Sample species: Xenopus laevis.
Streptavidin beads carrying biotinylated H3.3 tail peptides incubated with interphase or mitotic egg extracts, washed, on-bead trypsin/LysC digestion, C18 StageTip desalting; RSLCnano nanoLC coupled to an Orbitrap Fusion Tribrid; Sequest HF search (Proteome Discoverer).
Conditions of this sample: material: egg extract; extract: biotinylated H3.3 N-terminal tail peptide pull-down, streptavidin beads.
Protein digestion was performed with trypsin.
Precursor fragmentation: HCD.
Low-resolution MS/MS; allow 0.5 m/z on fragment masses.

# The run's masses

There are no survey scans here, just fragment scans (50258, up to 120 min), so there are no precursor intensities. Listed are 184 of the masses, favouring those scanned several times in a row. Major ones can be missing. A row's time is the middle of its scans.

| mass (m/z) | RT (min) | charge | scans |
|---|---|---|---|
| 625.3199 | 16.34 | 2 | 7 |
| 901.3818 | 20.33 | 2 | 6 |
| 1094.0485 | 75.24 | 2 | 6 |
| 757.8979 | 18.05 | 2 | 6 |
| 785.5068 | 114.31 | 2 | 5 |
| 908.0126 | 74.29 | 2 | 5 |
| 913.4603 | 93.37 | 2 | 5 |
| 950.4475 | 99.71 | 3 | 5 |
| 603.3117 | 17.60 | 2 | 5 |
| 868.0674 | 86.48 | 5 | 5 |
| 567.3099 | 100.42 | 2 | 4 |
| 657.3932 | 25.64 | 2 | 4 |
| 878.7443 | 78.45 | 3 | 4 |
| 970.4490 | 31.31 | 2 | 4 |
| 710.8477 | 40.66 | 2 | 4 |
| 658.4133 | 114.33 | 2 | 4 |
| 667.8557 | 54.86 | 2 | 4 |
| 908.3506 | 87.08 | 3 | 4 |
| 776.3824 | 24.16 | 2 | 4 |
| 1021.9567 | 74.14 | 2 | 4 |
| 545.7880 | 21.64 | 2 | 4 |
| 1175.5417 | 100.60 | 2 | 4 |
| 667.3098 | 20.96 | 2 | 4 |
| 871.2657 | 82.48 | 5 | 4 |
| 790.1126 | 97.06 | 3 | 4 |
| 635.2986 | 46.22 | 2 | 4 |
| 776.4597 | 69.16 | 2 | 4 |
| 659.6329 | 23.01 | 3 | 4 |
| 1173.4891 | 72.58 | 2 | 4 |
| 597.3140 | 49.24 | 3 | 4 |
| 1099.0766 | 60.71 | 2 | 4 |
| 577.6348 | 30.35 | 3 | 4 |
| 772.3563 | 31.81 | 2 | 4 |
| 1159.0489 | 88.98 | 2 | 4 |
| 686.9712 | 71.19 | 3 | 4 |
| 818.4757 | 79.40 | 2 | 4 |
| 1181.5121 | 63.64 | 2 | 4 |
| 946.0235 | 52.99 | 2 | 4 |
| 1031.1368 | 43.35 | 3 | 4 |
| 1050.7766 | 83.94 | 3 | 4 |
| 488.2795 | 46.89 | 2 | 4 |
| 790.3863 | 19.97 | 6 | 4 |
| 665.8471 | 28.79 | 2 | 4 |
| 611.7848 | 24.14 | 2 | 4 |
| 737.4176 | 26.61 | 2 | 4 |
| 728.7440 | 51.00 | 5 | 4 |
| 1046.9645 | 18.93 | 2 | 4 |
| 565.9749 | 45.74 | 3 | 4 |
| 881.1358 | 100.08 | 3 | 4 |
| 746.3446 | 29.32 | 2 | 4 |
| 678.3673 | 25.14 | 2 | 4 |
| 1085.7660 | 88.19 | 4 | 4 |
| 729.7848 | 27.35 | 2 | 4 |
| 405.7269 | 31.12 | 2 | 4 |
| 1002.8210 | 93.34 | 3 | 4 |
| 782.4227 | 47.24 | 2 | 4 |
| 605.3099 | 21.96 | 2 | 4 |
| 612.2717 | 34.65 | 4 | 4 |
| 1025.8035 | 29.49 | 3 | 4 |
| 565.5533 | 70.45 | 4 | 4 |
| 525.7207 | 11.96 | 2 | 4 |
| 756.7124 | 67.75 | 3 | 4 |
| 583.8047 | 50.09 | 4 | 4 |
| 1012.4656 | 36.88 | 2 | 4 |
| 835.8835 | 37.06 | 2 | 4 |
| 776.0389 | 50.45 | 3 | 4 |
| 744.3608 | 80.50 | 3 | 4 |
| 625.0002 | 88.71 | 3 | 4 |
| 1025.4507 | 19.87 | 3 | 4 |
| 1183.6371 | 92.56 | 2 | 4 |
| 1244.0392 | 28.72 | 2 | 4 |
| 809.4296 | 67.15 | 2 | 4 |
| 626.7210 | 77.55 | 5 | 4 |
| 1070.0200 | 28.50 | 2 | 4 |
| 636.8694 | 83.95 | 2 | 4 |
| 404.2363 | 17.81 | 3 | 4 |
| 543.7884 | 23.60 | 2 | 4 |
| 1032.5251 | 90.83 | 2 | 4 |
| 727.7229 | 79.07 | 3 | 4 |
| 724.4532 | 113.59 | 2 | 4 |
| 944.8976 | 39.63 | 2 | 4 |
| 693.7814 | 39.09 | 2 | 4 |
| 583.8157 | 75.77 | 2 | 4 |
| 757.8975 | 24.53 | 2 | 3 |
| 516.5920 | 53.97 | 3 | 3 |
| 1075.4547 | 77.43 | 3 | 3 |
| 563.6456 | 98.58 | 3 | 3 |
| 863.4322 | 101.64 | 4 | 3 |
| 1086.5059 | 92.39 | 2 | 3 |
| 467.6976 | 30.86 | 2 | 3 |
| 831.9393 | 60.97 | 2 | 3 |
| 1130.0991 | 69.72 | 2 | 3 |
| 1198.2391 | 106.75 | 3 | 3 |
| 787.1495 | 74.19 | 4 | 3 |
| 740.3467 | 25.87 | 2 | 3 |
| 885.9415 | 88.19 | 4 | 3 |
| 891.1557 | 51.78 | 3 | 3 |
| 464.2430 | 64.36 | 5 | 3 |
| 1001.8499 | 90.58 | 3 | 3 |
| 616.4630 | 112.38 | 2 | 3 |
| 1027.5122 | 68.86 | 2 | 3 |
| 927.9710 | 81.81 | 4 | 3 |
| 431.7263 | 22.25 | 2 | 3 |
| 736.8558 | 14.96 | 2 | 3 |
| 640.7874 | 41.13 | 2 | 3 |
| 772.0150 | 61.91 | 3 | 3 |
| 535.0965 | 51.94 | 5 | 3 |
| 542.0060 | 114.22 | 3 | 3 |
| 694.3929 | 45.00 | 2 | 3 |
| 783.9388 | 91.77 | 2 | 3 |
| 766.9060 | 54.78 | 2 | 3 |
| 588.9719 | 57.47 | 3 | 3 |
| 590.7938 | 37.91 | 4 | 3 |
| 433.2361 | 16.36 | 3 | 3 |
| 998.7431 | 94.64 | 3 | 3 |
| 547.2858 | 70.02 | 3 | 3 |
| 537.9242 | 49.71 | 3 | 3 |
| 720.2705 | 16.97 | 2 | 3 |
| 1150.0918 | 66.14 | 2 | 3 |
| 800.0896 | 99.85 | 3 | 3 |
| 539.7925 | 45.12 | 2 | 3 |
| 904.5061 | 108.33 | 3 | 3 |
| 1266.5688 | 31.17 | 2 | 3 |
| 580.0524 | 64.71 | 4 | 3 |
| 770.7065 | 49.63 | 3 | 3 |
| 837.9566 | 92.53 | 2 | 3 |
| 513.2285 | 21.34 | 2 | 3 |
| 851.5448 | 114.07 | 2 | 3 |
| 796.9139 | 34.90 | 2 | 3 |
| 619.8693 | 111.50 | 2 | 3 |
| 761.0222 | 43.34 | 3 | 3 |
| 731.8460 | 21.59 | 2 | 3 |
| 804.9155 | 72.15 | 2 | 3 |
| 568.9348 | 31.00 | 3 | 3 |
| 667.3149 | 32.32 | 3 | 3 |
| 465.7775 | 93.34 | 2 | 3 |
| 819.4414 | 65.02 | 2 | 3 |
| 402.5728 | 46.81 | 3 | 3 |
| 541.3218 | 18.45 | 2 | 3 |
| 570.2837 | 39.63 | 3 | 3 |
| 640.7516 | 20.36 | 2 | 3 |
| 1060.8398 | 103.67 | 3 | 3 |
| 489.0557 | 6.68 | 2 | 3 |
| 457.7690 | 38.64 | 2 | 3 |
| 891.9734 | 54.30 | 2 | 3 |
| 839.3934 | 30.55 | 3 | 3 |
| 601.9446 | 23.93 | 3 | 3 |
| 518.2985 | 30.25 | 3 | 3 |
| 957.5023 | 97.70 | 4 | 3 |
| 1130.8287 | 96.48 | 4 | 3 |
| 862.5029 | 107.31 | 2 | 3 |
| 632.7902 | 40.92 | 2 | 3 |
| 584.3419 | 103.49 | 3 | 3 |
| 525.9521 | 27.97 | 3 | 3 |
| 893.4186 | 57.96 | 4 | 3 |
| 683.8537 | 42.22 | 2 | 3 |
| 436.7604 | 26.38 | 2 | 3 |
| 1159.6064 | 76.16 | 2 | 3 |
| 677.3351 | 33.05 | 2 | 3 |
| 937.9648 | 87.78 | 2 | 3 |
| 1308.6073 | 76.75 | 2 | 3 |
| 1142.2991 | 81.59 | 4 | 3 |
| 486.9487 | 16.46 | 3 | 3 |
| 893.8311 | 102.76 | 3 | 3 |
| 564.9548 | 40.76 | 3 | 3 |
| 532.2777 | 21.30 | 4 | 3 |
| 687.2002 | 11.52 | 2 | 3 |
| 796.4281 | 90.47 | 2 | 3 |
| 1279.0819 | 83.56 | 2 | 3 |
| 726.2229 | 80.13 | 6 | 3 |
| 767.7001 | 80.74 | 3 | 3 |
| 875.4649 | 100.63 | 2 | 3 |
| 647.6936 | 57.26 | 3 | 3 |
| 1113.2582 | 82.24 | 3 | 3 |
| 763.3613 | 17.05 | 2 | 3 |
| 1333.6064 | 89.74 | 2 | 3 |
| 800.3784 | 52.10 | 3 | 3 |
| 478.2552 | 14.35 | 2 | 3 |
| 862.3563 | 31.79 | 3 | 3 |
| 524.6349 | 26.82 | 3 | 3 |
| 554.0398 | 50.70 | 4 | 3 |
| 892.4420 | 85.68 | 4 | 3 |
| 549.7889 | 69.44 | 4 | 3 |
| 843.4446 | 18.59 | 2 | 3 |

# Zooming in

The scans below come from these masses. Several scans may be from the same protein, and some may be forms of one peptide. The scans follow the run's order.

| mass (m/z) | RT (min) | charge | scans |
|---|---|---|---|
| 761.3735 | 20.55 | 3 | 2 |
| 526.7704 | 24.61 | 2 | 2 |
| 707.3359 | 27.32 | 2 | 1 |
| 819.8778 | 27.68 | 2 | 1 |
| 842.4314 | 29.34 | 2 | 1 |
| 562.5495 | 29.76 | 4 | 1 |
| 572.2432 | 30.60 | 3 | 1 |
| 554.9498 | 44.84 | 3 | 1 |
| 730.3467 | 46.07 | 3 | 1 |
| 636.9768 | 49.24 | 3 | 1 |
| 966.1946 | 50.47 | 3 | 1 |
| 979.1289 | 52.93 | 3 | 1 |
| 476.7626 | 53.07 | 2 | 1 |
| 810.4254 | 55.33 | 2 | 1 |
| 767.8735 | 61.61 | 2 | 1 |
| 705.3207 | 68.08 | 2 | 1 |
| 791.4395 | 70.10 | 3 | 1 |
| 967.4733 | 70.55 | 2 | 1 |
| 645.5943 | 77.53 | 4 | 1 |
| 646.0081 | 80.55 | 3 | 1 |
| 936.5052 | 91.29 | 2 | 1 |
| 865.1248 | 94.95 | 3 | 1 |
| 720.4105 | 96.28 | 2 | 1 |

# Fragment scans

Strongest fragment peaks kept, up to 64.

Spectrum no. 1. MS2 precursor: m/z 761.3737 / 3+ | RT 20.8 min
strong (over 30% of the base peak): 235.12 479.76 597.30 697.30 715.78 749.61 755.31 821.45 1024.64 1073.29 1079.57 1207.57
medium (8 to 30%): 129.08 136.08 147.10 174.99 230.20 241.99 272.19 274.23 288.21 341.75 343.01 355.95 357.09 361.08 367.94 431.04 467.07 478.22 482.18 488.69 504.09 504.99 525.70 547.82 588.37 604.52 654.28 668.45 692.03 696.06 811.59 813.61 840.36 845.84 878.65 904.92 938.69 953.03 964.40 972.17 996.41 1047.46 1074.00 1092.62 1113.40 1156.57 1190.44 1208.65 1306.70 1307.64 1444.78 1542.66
Assignment: HPGSFDVVHVKDANGNNFATR (99%)
From: Small ribosomal subunit protein eS4 (rps4, P49401)
Labelled peaks: y1 at 174.99; y9 at 964.40; y10 at 1079.57; y11 at 1207.57; y11(2+) at 604.52; y12 at 1306.70; y12(2+) at 654.28; y13(3+) at 482.18; y14 at 1542.66; y15(2+) at 821.45; y18(2+) at 996.41; y19(2+) at 1024.64; y20(2+) at 1073.29; y20(3+) at 715.78; b2 at 235.12; b9(2+) at 488.69; b17(3+) at 597.30; b3-18 at 274.23; precursor-18(3+) at 755.31; y11 isotope at 1208.65; y12 isotope at 1307.64

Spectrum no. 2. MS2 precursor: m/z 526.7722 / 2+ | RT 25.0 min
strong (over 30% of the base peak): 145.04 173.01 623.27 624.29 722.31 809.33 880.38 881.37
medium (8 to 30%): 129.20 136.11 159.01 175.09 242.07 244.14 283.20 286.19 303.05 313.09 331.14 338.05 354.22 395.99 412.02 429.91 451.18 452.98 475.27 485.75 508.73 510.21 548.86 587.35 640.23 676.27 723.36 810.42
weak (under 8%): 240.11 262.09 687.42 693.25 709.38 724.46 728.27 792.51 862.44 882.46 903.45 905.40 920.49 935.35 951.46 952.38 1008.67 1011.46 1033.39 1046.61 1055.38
Assignment: TAASVGDIYR (99%)
From: Pleiotropic regulator 1 (plrg1.S, A0A1L8HLS8)
Labelled peaks: y1 at 175.09; y2 at 338.05; y3 at 451.18; y5 at 623.27; y6 at 722.31; y7 at 809.33; y8 at 880.38; y9 at 951.46; b2 at 173.01; b3 at 244.14; b4 at 331.14; y8-18 at 862.44; b4-18 at 313.09; a2 at 145.04; a8 at 687.42; a4 or y5-18(2+) at 303.05; immonium Y at 136.11; y5 isotope at 624.29; y6 isotope at 723.36; y7 isotope at 810.42; y8 isotope at 881.37

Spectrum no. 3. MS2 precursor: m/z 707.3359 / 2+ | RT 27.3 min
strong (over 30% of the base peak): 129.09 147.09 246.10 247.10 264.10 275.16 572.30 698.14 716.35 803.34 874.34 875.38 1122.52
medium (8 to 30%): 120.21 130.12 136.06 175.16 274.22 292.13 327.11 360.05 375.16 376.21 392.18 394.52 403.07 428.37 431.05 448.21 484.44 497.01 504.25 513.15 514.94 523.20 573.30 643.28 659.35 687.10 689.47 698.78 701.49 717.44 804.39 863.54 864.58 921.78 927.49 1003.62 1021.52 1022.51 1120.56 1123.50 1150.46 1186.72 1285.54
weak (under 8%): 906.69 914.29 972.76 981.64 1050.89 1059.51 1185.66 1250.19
Assignment: QYTFASGSPDNVK (99%)
From: Pleiotropic regulator 1 (plrg1.S, A0A1L8HLS8)
Labelled peaks: y1 at 147.09; y2 at 246.10; y5 at 572.30; y6 at 659.35; y7 at 716.35; y8 at 803.34; y9 at 874.34; y10 at 1021.52; y11 at 1122.52; y12 at 1285.54; y12(2+) at 643.28; b2 at 292.13; y1-18 at 129.09; b2-18 at 274.22; b2-17 at 275.16; b3-18 at 375.16; b3-17 at 376.21; b4-17 at 523.20; b11-18 at 1150.46; a2 at 264.10; precursor-18(2+) at 698.14; immonium F at 120.21; immonium Y at 136.06; y7 isotope at 717.44; y8 isotope at 804.39; y10 isotope at 1022.51; y11 isotope at 1123.50

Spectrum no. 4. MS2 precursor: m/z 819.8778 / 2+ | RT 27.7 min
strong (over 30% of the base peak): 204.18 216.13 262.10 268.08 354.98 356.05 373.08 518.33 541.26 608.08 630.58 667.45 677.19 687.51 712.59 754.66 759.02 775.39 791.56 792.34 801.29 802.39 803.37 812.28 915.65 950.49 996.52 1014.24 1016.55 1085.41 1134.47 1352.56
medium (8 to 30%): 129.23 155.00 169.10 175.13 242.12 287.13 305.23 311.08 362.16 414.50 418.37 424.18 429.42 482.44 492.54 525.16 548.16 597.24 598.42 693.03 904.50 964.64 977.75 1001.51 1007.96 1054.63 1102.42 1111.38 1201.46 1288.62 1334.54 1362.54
Assignment: SQAPGLAMASM[Oxidation]ESGGTK (85%)
From: Pleiotropic regulator 1 (plrg1.S, A0A1L8HLS8)
Labelled peaks: y3 at 305.23; y4 at 362.16; y8 at 812.28; y10 at 1014.24; y11 at 1085.41; y14 at 1352.56; y15(2+) at 712.59; b2 at 216.13; b3 at 287.13; b14 at 1334.54; b5-17 at 424.18; a7 at 597.24

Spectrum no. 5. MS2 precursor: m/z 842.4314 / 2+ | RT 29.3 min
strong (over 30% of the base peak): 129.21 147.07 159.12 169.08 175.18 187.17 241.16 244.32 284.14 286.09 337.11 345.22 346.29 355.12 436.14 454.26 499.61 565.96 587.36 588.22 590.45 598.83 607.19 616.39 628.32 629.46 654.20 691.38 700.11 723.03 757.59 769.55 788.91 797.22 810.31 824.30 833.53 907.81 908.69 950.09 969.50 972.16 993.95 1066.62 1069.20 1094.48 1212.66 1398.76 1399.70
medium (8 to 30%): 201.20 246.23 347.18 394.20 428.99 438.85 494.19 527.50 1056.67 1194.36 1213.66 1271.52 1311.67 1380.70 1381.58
Assignment: DAVSVDKVLETNEHK (99%)
From: Heterogeneous nuclear ribonucleoprotein D-like-A (hnrnpdl-a, Q7ZX83)
Labelled peaks: y1 at 147.07; y2 at 284.14; y5 at 628.32; y8 at 969.50; y10 at 1212.66; y11 at 1311.67; y12 at 1398.76; y12(2+) at 700.11; b2 at 187.17; b3 at 286.09; b6 at 587.36; b10 at 1056.67; b12 at 1271.52; b14(2+) at 769.55; y12-18 at 1380.70; b2-18 at 169.08; b4-18 at 355.12; b5-18 at 454.26; a2 at 159.12; a4 at 345.22; precursor-18(2+) at 833.53; y10 isotope at 1213.66; y12 isotope at 1399.70

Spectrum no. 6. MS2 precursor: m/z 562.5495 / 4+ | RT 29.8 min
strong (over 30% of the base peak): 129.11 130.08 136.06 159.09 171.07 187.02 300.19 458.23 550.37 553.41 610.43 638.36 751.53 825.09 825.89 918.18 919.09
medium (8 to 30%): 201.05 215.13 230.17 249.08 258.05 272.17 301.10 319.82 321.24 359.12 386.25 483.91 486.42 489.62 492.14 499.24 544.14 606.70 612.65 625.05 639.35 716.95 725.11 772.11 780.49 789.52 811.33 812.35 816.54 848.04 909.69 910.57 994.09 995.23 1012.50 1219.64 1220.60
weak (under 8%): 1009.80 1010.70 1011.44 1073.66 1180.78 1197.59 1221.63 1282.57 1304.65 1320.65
Assignment: LGELWAEQTPKDKLPHEQK (99%)
From: High mobility group protein B2 (XELAEV_18005411mg, A0A974DX93)
Labelled peaks: y5 at 638.36; y5(2+) at 319.82; y6 at 751.53; y10 at 1219.64; y10(2+) at 610.43; y11 at 1320.65; y12(2+) at 725.11; y12(3+) at 483.91; y13(2+) at 789.52; y14(2+) at 825.09; y14(3+) at 550.37; y15(2+) at 918.18; y15(3+) at 612.65; b2 at 171.07; b3 at 300.19; y1-18 at 129.11; y3-18 at 386.25; y13-18(2+) at 780.49; b9-18 at 1010.70; b9-17 at 1011.44; a3 at 272.17; immonium W at 159.09

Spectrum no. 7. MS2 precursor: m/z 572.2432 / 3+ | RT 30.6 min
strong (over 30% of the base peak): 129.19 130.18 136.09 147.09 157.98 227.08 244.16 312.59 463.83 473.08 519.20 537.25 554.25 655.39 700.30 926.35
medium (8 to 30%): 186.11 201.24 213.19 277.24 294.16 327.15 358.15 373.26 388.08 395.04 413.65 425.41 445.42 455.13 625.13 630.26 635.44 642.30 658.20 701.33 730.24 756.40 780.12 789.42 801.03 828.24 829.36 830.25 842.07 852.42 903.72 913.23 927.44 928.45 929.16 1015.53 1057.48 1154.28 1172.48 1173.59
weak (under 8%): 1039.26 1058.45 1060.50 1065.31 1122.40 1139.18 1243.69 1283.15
Assignment: NAGYHDMPEYENFK (99%)
From: Protein transport protein SEC23 (sec23a.S, A0A1L8G1U5)
Labelled peaks: y1 at 147.09; y2 at 294.16; y4 at 537.25; y5 at 700.30; y6 at 829.36; y7 at 926.35; y7(2+) at 463.83; y8 at 1057.48; y9 at 1172.48; y10(2+) at 655.39; y13(2+) at 801.03; b2 at 186.11; b6 at 658.20; b7 at 789.42; b7(2+) at 395.04; y4-18 at 519.20; y12-18(2+) at 756.40; b4-18 at 388.08; a2 at 157.98; a6 at 630.26; immonium Y at 136.09; y5 isotope at 701.33; y7 isotope at 927.44; y8 isotope at 1058.45; y9 isotope at 1173.59

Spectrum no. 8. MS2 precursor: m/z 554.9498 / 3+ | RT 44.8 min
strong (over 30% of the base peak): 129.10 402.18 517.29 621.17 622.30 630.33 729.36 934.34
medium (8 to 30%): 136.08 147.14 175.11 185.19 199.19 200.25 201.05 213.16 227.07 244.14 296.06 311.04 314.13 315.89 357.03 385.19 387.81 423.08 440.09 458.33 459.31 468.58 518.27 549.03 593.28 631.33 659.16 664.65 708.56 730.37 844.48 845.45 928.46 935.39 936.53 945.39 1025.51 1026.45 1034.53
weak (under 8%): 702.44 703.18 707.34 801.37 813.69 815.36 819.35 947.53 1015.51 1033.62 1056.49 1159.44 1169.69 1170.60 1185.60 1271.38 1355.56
Assignment: KEAEYPTDVLDQVR (99%)
From: Splicing factor 3A subunit 1 (sf3a1.L, Q6GPA9)
Labelled peaks: y1 at 175.11; y3 at 402.18; y5 at 630.33; y5(2+) at 315.89; y6 at 729.36; y7 at 844.48; y7(2+) at 423.08; y8 at 945.39; y12(2+) at 703.18; b4 at 458.33; b5 at 621.17; b7 at 819.35; b8 at 934.34; b9 at 1033.62; y3-17 at 385.19; y8-17 at 928.46; y9-17 at 1025.51; b4-18 at 440.09; b7-18 at 801.37; b9-18 at 1015.51; a5 at 593.28; b5(2+) or b3-18 at 311.04; y4 or b9(2+) at 517.29; precursor-18(3+) at 549.03; immonium Y at 136.08; y6 isotope at 730.37; y7 isotope at 845.45; b8 isotope at 935.39

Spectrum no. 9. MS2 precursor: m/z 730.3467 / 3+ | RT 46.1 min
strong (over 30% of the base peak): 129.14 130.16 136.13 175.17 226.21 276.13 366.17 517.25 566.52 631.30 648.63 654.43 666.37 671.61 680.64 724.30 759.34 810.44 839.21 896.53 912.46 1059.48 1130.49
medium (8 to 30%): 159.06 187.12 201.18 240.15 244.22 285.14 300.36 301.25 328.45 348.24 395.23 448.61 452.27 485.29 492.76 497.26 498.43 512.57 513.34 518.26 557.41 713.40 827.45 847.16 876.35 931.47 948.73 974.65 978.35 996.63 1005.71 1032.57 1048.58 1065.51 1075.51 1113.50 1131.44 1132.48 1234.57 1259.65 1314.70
Assignment: LDHFDESSQAYHQLLETR (99%)
From: Calcineurin-binding protein cabin-1 (cabin1.L, A0A1L8I0F0)
Labelled peaks: y1 at 175.17; y2 at 276.13; y5 at 631.30; y6 at 759.34; y7 at 896.53; y14(2+) at 839.21; y15(2+) at 912.46; y16(3+) at 654.43; b3 at 366.17; b8 at 931.47; b3-18 at 348.24; b14-18(2+) at 827.45; a2 at 201.18; a4 at 485.29; y8 or b9 at 1059.48; y9 or b10 at 1130.49; precursor-18(3+) at 724.30; immonium Y at 136.13

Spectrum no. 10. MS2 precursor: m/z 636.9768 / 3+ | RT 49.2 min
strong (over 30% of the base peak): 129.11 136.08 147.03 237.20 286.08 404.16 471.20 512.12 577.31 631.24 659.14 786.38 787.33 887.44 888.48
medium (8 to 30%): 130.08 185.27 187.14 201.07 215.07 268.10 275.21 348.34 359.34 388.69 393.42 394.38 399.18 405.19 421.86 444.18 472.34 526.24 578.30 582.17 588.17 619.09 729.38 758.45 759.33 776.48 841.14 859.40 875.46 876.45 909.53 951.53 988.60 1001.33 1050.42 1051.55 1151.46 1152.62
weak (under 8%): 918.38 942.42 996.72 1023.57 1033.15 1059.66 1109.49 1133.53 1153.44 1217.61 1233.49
Assignment: RGFC[Trioxidation]FVTYTGEEPVKK (85%)
From: Heterogeneous nuclear ribonucleoprotein D-like-A (hnrnpdl-a, Q7ZX83)
Labelled peaks: y1 at 147.03; y2 at 275.21; y4 at 471.20; y6 at 729.38; y7 at 786.38; y8 at 887.44; y8(2+) at 444.18; y9 at 1050.42; y9(2+) at 526.24; y10 at 1151.46; b4 at 512.12; b5 at 659.14; b7 at 859.40; y10-18 at 1133.53; y11-17 at 1233.49; a1 or y1-18 at 129.11; precursor-18(3+) at 631.24; immonium Y at 136.08; y8 isotope at 888.48; y9 isotope at 1051.55

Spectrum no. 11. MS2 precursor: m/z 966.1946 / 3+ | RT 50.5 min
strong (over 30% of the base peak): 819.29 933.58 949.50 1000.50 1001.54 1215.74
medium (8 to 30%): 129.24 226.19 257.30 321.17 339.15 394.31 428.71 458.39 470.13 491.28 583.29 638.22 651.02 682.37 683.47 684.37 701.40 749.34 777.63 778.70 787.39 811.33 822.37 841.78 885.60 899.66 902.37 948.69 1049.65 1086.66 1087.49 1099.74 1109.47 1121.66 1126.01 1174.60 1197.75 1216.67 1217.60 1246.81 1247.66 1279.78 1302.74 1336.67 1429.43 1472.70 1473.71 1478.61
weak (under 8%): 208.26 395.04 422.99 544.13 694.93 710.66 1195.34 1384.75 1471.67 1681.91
Assignment: KPLPDHVSIVEPKDEIVPTTPISEQK (90%)
From: Small ribosomal subunit protein uS3A (rps3-a, P02350) (or a close relative)
Labelled peaks: y4 at 491.28; y6 at 701.40; y9 at 1000.50; y10 at 1099.74; y15 at 1681.91; y15(2+) at 841.78; y23(2+) at 1279.78; y24(2+) at 1336.67; y25(2+) at 1384.75; b2 at 226.19; b3 at 339.15; b7 at 787.39; b7(2+) at 394.31; b10 at 1086.66; b10(2+) at 544.13; b11 at 1215.74; b14(2+) at 778.70; b16(2+) at 899.66; b17(2+) at 949.50; y6-17 at 684.37; b2-18 at 208.26; b3-18 at 321.17; b11-18 at 1197.75; b24-18(2+) at 1302.74; y9 isotope at 1001.54; b10 isotope at 1087.49; b11 isotope at 1216.67

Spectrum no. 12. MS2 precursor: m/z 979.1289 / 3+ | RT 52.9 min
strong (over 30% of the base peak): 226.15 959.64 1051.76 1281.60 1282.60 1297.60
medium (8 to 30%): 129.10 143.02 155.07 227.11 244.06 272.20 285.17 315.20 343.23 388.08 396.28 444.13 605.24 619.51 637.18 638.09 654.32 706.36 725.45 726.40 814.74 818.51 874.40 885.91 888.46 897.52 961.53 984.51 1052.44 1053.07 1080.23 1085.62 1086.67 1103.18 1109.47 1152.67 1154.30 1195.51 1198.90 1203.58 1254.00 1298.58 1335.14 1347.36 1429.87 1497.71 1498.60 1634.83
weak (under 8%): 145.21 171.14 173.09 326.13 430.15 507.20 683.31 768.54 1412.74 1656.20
Assignment: ATAVSTTSDPSPWHSEPVTSTAAFASSSR (99%)
From: Calcineurin-binding protein cabin-1 (cabin1.L, A0A1L8I0F0)
Labelled peaks: y5 at 507.20; y6 at 654.32; y7 at 725.45; y9 at 897.52; y10 at 984.51; y11 at 1085.62; y13 at 1281.60; y15 at 1497.71; y16 at 1634.83; y18(2+) at 959.64; y20(2+) at 1051.76; y21(2+) at 1109.47; y22(2+) at 1152.67; y24(2+) at 1254.00; b2 at 173.09; b3 at 244.06; b4 at 343.23; b5 at 430.15; b2-18 at 155.07; b3-18 at 226.15; b4-17 at 326.13; a2 at 145.21; a4 at 315.20; y11 isotope at 1086.67; y13 isotope at 1282.60

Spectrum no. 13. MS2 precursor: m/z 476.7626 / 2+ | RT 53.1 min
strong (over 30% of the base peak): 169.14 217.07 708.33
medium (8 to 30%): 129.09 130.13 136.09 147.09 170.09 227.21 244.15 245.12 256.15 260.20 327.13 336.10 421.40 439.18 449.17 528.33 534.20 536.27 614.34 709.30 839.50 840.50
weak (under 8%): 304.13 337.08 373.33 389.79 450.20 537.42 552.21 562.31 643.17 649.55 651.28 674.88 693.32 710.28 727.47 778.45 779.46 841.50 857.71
Assignment: LMGDYLLK (99%)
From: MGC82778 protein (znrd2.L, Q6GNI8)
Labelled peaks: y1 at 147.09; y2 at 260.20; y3 at 373.33; y4 at 536.27; y5 at 651.28; y6 at 708.33; y7 at 839.50; b2 at 245.12; b6 at 693.32; y1-18 at 129.09; b2-18 at 227.21; b5-18 at 562.31; a2 at 217.07; a5 at 552.21; a7 at 778.45; immonium Y at 136.09; y6 isotope at 709.30; y7 isotope at 840.50

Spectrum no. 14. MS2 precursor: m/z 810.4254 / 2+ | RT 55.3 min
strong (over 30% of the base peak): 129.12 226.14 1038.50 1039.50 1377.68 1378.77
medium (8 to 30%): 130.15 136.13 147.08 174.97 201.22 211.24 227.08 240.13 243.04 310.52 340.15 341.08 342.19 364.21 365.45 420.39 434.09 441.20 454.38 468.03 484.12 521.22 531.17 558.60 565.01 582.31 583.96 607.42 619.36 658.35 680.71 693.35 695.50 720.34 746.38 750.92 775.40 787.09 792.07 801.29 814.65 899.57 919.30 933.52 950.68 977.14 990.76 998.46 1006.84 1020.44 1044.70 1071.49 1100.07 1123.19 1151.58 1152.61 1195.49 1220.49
Assignment: KNPEIPVNFAEFSK (99%)
From: High mobility group protein B3 (hmgb3.S, A0A8J1LM83)
Labelled peaks: y1 at 147.08; y9 at 1038.50; y10 at 1151.58; y12 at 1377.68; y13(2+) at 746.38; b2 at 243.04; b3 at 340.15; b5 at 582.31; y1-18 at 129.12; y9-18 at 1020.44; b2-17 at 226.14; a4 at 441.20; precursor-18(2+) at 801.29; y12 isotope at 1378.77

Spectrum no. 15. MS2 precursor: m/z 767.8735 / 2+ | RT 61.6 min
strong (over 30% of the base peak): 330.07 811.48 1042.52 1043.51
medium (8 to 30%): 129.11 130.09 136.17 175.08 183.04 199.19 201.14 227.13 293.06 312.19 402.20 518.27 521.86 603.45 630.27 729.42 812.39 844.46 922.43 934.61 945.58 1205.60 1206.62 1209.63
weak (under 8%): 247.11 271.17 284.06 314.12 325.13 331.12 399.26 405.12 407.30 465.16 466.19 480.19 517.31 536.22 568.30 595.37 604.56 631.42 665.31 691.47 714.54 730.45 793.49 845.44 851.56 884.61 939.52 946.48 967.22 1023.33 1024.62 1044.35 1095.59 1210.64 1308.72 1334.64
Against scan 8, the neutral mass is about 128.10 Da lighter. Shared peaks include scan 8's y1, y3, y5, y6, y7 and y8. Moved by the same mass: scan 8's b4 to 330.07 (b3 here).
Assignment: EAEYPTDVLDQVR (99%)
From: Splicing factor 3A subunit 1 (sf3a1.L, Q6GPA9)
Labelled peaks: y1 at 175.08; y3 at 402.20; y4 at 517.31; y5 at 630.27; y6 at 729.42; y7 at 844.46; y8 at 945.58; y9 at 1042.52; y9(2+) at 521.86; y10 at 1205.60; y10(2+) at 603.45; y11 at 1334.64; b2 at 201.14; b3 at 330.07; y9-18 at 1024.62; b2-18 at 183.04; b3-18 at 312.19; a4 at 465.16; immonium Y at 136.17; y5 isotope at 631.42; y6 isotope at 730.45; y7 isotope at 845.44; y8 isotope at 946.48; y9 isotope at 1043.51; y10 isotope at 1206.62

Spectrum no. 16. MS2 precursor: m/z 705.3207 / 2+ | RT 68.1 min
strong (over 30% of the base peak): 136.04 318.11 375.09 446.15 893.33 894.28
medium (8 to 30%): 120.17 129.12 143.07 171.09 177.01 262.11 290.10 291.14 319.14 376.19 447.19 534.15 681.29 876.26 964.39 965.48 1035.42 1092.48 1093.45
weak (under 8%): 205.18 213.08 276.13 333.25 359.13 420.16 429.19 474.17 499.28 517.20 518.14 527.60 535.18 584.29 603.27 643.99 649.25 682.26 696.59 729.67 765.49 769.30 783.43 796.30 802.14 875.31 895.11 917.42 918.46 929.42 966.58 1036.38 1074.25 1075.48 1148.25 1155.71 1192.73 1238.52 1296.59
Assignment: [Acetyl]-AGFGAAPDFNEGSK (99%)
From: Heterogeneous nuclear ribonucleoprotein D-like-A (hnrnpdl-a, Q7ZX83)
Labelled peaks: y3 at 291.14; y4 at 420.16; y5 at 534.15; y6 at 681.29; y7 at 796.30; y8 at 893.33; y9 at 964.39; y10 at 1035.42; y11 at 1092.48; y13 at 1296.59; b2 at 171.09; b3 at 318.11; b4 at 375.09; b5 at 446.15; b9 at 876.26; y1-18 at 129.12; y8-18 at 875.31; y11-17 at 1075.48; b6-18 at 499.28; a2 at 143.07; a3 at 290.10; immonium F at 120.17; b4 isotope at 376.19; y5 isotope at 535.18; y6 isotope at 682.26; y8 isotope at 894.28; y9 isotope at 965.48; y10 isotope at 1036.38; y11 isotope at 1093.45

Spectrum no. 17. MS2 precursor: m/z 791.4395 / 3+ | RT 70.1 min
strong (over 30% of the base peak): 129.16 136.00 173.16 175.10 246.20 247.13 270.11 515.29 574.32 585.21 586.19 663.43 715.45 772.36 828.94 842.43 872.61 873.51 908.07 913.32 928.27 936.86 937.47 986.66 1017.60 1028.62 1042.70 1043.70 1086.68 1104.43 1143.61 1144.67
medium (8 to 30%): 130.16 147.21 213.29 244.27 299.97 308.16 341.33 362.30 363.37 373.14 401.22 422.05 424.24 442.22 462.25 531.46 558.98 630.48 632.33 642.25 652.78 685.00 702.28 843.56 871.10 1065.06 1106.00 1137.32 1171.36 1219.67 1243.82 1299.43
Assignment: VTSLVESGVKEGASLLLDGRDVK (99%)
From: Methylmalonate-semialdehyde/malonate-semialdehyde dehydrogenase [acylating], mitochondrial (aldh6a1.L, Q2VPL8)
Labelled peaks: y1 at 147.21; y2 at 246.20; y5 at 574.32; y9 at 1028.62; y12 at 1243.82; y16(2+) at 828.94; y18(2+) at 936.86; y19(2+) at 986.66; y21(2+) at 1086.68; y22(2+) at 1137.32; b4 at 401.22; b17(2+) at 842.43; y1-18 at 129.16; b3-18 at 270.11; a2 at 173.16; y17(2+) or b9 at 872.61

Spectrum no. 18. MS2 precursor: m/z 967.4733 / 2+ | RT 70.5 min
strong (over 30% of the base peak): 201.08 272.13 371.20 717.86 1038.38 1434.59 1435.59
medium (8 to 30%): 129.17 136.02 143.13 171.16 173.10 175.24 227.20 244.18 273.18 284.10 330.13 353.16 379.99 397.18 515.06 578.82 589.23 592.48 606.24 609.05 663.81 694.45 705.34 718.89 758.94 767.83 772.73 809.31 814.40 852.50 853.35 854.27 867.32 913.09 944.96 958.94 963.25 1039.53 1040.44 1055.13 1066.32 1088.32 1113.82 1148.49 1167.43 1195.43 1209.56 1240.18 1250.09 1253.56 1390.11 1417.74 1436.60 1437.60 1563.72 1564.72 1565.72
Assignment: SLAVEPGNQWFVTGSADR (99%)
From: Pleiotropic regulator 1 (plrg1.S, A0A1L8HLS8)
Labelled peaks: y1 at 175.24; y6 at 606.24; y7 at 705.34; y8 at 852.50; y9 at 1038.38; y13 at 1434.59; y13(2+) at 717.86; y14 at 1563.72; y16(2+) at 867.32; b2 at 201.08; b3 at 272.13; b4 at 371.20; y6-17 at 589.23; y10-18 at 1148.49; b4-18 at 353.16; a2 at 173.10; a3 at 244.18; y8 isotope at 853.35; y9 isotope at 1039.53; y14 isotope at 1564.72

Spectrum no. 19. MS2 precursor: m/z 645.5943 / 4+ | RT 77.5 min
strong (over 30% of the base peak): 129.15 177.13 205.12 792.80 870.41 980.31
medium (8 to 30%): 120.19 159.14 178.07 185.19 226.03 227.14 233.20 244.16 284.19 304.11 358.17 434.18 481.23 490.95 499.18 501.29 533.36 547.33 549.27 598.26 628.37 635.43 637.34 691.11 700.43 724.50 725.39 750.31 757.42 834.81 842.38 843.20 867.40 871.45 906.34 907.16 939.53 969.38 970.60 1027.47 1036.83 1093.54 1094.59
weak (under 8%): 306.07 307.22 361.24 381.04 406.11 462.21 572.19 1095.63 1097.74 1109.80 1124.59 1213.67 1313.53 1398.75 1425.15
Relative to scan 5, this peptide measures about 895.50 Da heavier. The peaks in common include that scan's y2, y5, y8 and y12.
Assignment: GFGFVLFKDAVSVDKVLETNEHK (99%)
From: Heterogeneous nuclear ribonucleoprotein D-like-A (hnrnpdl-a, Q7ZX83)
Labelled peaks: y2 at 284.19; y5 at 628.37; y6 at 757.42; y7 at 870.41; y8 at 969.38; y9 at 1097.74; y9(2+) at 549.27; y12 at 1398.75; y15(2+) at 842.38; y16(2+) at 906.34; y17(2+) at 980.31; y18(2+) at 1036.83; y19(3+) at 724.50; y21(3+) at 792.80; b2 at 205.12; y1-18 at 129.15; b3-18 at 244.16; a2 at 177.13; b19(2+) or y18-18(2+) at 1027.47; immonium F at 120.19; y7 isotope at 871.45

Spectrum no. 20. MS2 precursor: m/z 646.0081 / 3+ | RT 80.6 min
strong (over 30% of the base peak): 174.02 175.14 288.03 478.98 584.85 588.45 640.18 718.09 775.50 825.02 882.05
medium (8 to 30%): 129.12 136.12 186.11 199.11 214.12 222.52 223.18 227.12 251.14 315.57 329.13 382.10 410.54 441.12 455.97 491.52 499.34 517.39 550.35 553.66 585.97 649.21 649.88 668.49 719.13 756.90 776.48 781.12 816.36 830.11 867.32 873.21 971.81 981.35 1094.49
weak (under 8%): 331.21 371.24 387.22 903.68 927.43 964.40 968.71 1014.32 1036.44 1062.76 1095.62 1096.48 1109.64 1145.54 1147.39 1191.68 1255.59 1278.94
Assignment: [Acetyl]-MNVDHEVNLLVGEIRR (99%)
From: Costars family protein ABRACL (abracl, Q498C5)
Labelled peaks: y1 at 175.14; y2 at 331.21; y5(2+) at 315.57; y10(2+) at 584.85; y11(2+) at 649.21; y12(2+) at 718.09; y13(2+) at 775.50; y13(3+) at 517.39; y14(2+) at 825.02; y14(3+) at 550.35; y15(2+) at 882.05; y15(3+) at 588.45; b1 at 174.02; b2 at 288.03; b3 at 387.22; b7 at 867.32; b8 at 981.35; b8(2+) at 491.52; b9 at 1094.49; b8-17 at 964.40; precursor-18(3+) at 640.18; b9 isotope at 1095.62

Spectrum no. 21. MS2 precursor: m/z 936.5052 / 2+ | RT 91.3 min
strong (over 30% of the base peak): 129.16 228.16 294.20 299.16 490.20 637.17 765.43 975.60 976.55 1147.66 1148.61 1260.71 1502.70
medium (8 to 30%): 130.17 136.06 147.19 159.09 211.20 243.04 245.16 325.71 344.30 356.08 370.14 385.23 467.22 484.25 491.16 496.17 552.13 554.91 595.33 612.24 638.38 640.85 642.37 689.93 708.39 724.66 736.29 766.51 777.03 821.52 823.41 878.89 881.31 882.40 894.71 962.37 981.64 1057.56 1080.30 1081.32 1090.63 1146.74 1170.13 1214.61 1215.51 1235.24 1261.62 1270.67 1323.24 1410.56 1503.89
Assignment: VQAANQLGDPLGAFPVFK (99%)
From: N-alpha-acetyltransferase 40 (naa40, Q6NUH2)
Labelled peaks: y1 at 147.19; y2 at 294.20; y4 at 490.20; y5 at 637.17; y7 at 765.43; y9 at 975.60; y10 at 1090.63; y11 at 1147.66; y12 at 1260.71; y14 at 1502.70; y16(2+) at 823.41; b2 at 228.16; b3 at 299.16; b4 at 370.14; b5 at 484.25; b6 at 612.24; y1-18 at 129.16; b2-17 at 211.20; b5-17 at 467.22; b6-17 at 595.33; y6 or b7-17 at 708.39; y4 isotope at 491.16; y7 isotope at 766.51; y9 isotope at 976.55; y11 isotope at 1148.61; y12 isotope at 1261.62; y14 isotope at 1503.89

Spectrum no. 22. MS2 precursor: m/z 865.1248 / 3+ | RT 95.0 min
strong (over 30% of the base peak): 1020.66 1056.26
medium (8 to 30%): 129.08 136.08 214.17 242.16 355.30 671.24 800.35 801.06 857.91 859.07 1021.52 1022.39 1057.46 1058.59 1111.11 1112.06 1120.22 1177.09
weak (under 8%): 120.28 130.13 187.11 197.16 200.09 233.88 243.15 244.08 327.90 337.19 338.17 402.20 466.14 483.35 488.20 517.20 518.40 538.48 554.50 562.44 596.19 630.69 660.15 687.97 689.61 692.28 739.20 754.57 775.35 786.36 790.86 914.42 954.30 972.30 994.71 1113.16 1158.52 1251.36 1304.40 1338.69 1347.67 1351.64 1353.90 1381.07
Assignment: QLLQAPLDDAQEILQNRFPMPR (90%)
From: Protein transport protein SEC23 (sec23a.S, A0A1L8G1U5)
Labelled peaks: y6(2+) at 402.20; y9 at 1158.52; y13(2+) at 800.35; y14(2+) at 857.91; y16(2+) at 972.30; y17(2+) at 1020.66; y18(2+) at 1056.26; y19(2+) at 1120.22; y20(2+) at 1177.09; b2 at 242.16; b3 at 355.30; b4 at 483.35; b5 at 554.50; b9 at 994.71; y6-17 at 786.36; y19-18(2+) at 1111.11; b3-18 at 337.19; b3-17 at 338.17; a2 at 214.17; precursor-18(3+) at 859.07; immonium F at 120.28

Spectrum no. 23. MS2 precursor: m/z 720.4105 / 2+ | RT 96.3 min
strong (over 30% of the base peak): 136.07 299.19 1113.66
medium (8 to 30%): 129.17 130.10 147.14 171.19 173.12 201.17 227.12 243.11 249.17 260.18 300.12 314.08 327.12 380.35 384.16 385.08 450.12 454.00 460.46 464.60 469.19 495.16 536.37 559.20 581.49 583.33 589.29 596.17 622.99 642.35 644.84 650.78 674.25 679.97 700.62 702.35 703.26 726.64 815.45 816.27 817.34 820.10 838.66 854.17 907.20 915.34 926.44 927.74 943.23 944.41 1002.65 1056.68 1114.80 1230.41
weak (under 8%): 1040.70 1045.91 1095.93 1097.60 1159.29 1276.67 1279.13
Assignment: YYGLQILETVIK (99%)
From: a variant or close relative of Exportin-1 (xpo1.S, Q6NS03)
Labelled peaks: y1 at 147.14; y2 at 260.18; y5 at 589.29; y6 at 702.35; y7 at 815.45; y9 at 1056.68; y10 at 1113.66; b2 at 327.12; b3 at 384.16; y1-18 at 129.17; y1-17 at 130.10; y2-17 at 243.11; a2 at 299.19; a4 at 469.19; y7 isotope at 816.27; y10 isotope at 1114.80

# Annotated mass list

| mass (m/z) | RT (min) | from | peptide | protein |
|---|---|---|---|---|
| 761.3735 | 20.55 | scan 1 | HPGSFDVVHVKDANGNNFATR | rps4 |
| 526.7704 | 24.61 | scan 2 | TAASVGDIYR | plrg1.S |
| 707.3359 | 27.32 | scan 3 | QYTFASGSPDNVK | plrg1.S |
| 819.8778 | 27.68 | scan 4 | SQAPGLAMASM[Oxidation]ESGGTK | plrg1.S |
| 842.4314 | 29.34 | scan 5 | DAVSVDKVLETNEHK | hnrnpdl-a |
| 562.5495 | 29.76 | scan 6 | LGELWAEQTPKDKLPHEQK | High mobility group protein B2 (A0A974DX93) |
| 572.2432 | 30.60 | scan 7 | NAGYHDMPEYENFK | sec23a.S |
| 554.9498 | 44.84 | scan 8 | KEAEYPTDVLDQVR | sf3a1.L |
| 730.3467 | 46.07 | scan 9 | LDHFDESSQAYHQLLETR | cabin1.L |
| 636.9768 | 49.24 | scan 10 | RGFC[Trioxidation]FVTYTGEEPVKK | hnrnpdl-a |
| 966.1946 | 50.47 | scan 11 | KPLPDHVSIVEPKDEIVPTTPISEQK | rps3-a (or a close relative) |
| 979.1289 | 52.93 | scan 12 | ATAVSTTSDPSPWHSEPVTSTAAFASSSR | cabin1.L |
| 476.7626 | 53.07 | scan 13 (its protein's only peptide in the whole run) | LMGDYLLK | znrd2.L (rests on one peptide) |
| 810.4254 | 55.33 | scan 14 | KNPEIPVNFAEFSK | hmgb3.S |
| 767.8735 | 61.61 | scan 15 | EAEYPTDVLDQVR | sf3a1.L |
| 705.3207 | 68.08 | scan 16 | [Acetyl]-AGFGAAPDFNEGSK | hnrnpdl-a |
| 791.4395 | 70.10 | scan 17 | VTSLVESGVKEGASLLLDGRDVK | aldh6a1.L |
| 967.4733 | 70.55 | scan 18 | SLAVEPGNQWFVTGSADR | plrg1.S |
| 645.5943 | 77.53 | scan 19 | GFGFVLFKDAVSVDKVLETNEHK | hnrnpdl-a |
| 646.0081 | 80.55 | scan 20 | [Acetyl]-MNVDHEVNLLVGEIRR | abracl |
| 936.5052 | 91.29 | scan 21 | VQAANQLGDPLGAFPVFK | naa40 |
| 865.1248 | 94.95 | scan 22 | QLLQAPLDDAQEILQNRFPMPR | sec23a.S |
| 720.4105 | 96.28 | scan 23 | YYGLQILETVIK | a variant or close relative of xpo1.S |

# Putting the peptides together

- Scans 2, 3, 4 and 18: 4 peptides of Pleiotropic regulator 1 (plrg1.S, A0A1L8HLS8). These scans cover residues 143-152, 160-176, 212-229 and 387-399 of its 517 residues.
- Scans 5, 10, 16 and 19: 4 peptides of Heterogeneous nuclear ribonucleoprotein D-like-A (hnrnpdl-a, Q7ZX83). These scans cover residues 2-15, 68-90 and 152-167 of its 293 residues.
- Scans 7 and 22: 2 peptides of Protein transport protein SEC23 (sec23a.S, A0A1L8G1U5). These scans cover residues 671-706 of its 767 residues.
- Scans 8 and 15: 2 peptides of Splicing factor 3A subunit 1 (sf3a1.L, Q6GPA9). These scans cover residues 224-237 of its 802 residues.
- Scans 9 and 12: 2 peptides of Calcineurin-binding protein cabin-1 (cabin1.L, A0A1L8I0F0). These scans cover residues 49-66 and 1993-2021 of its 2143 residues.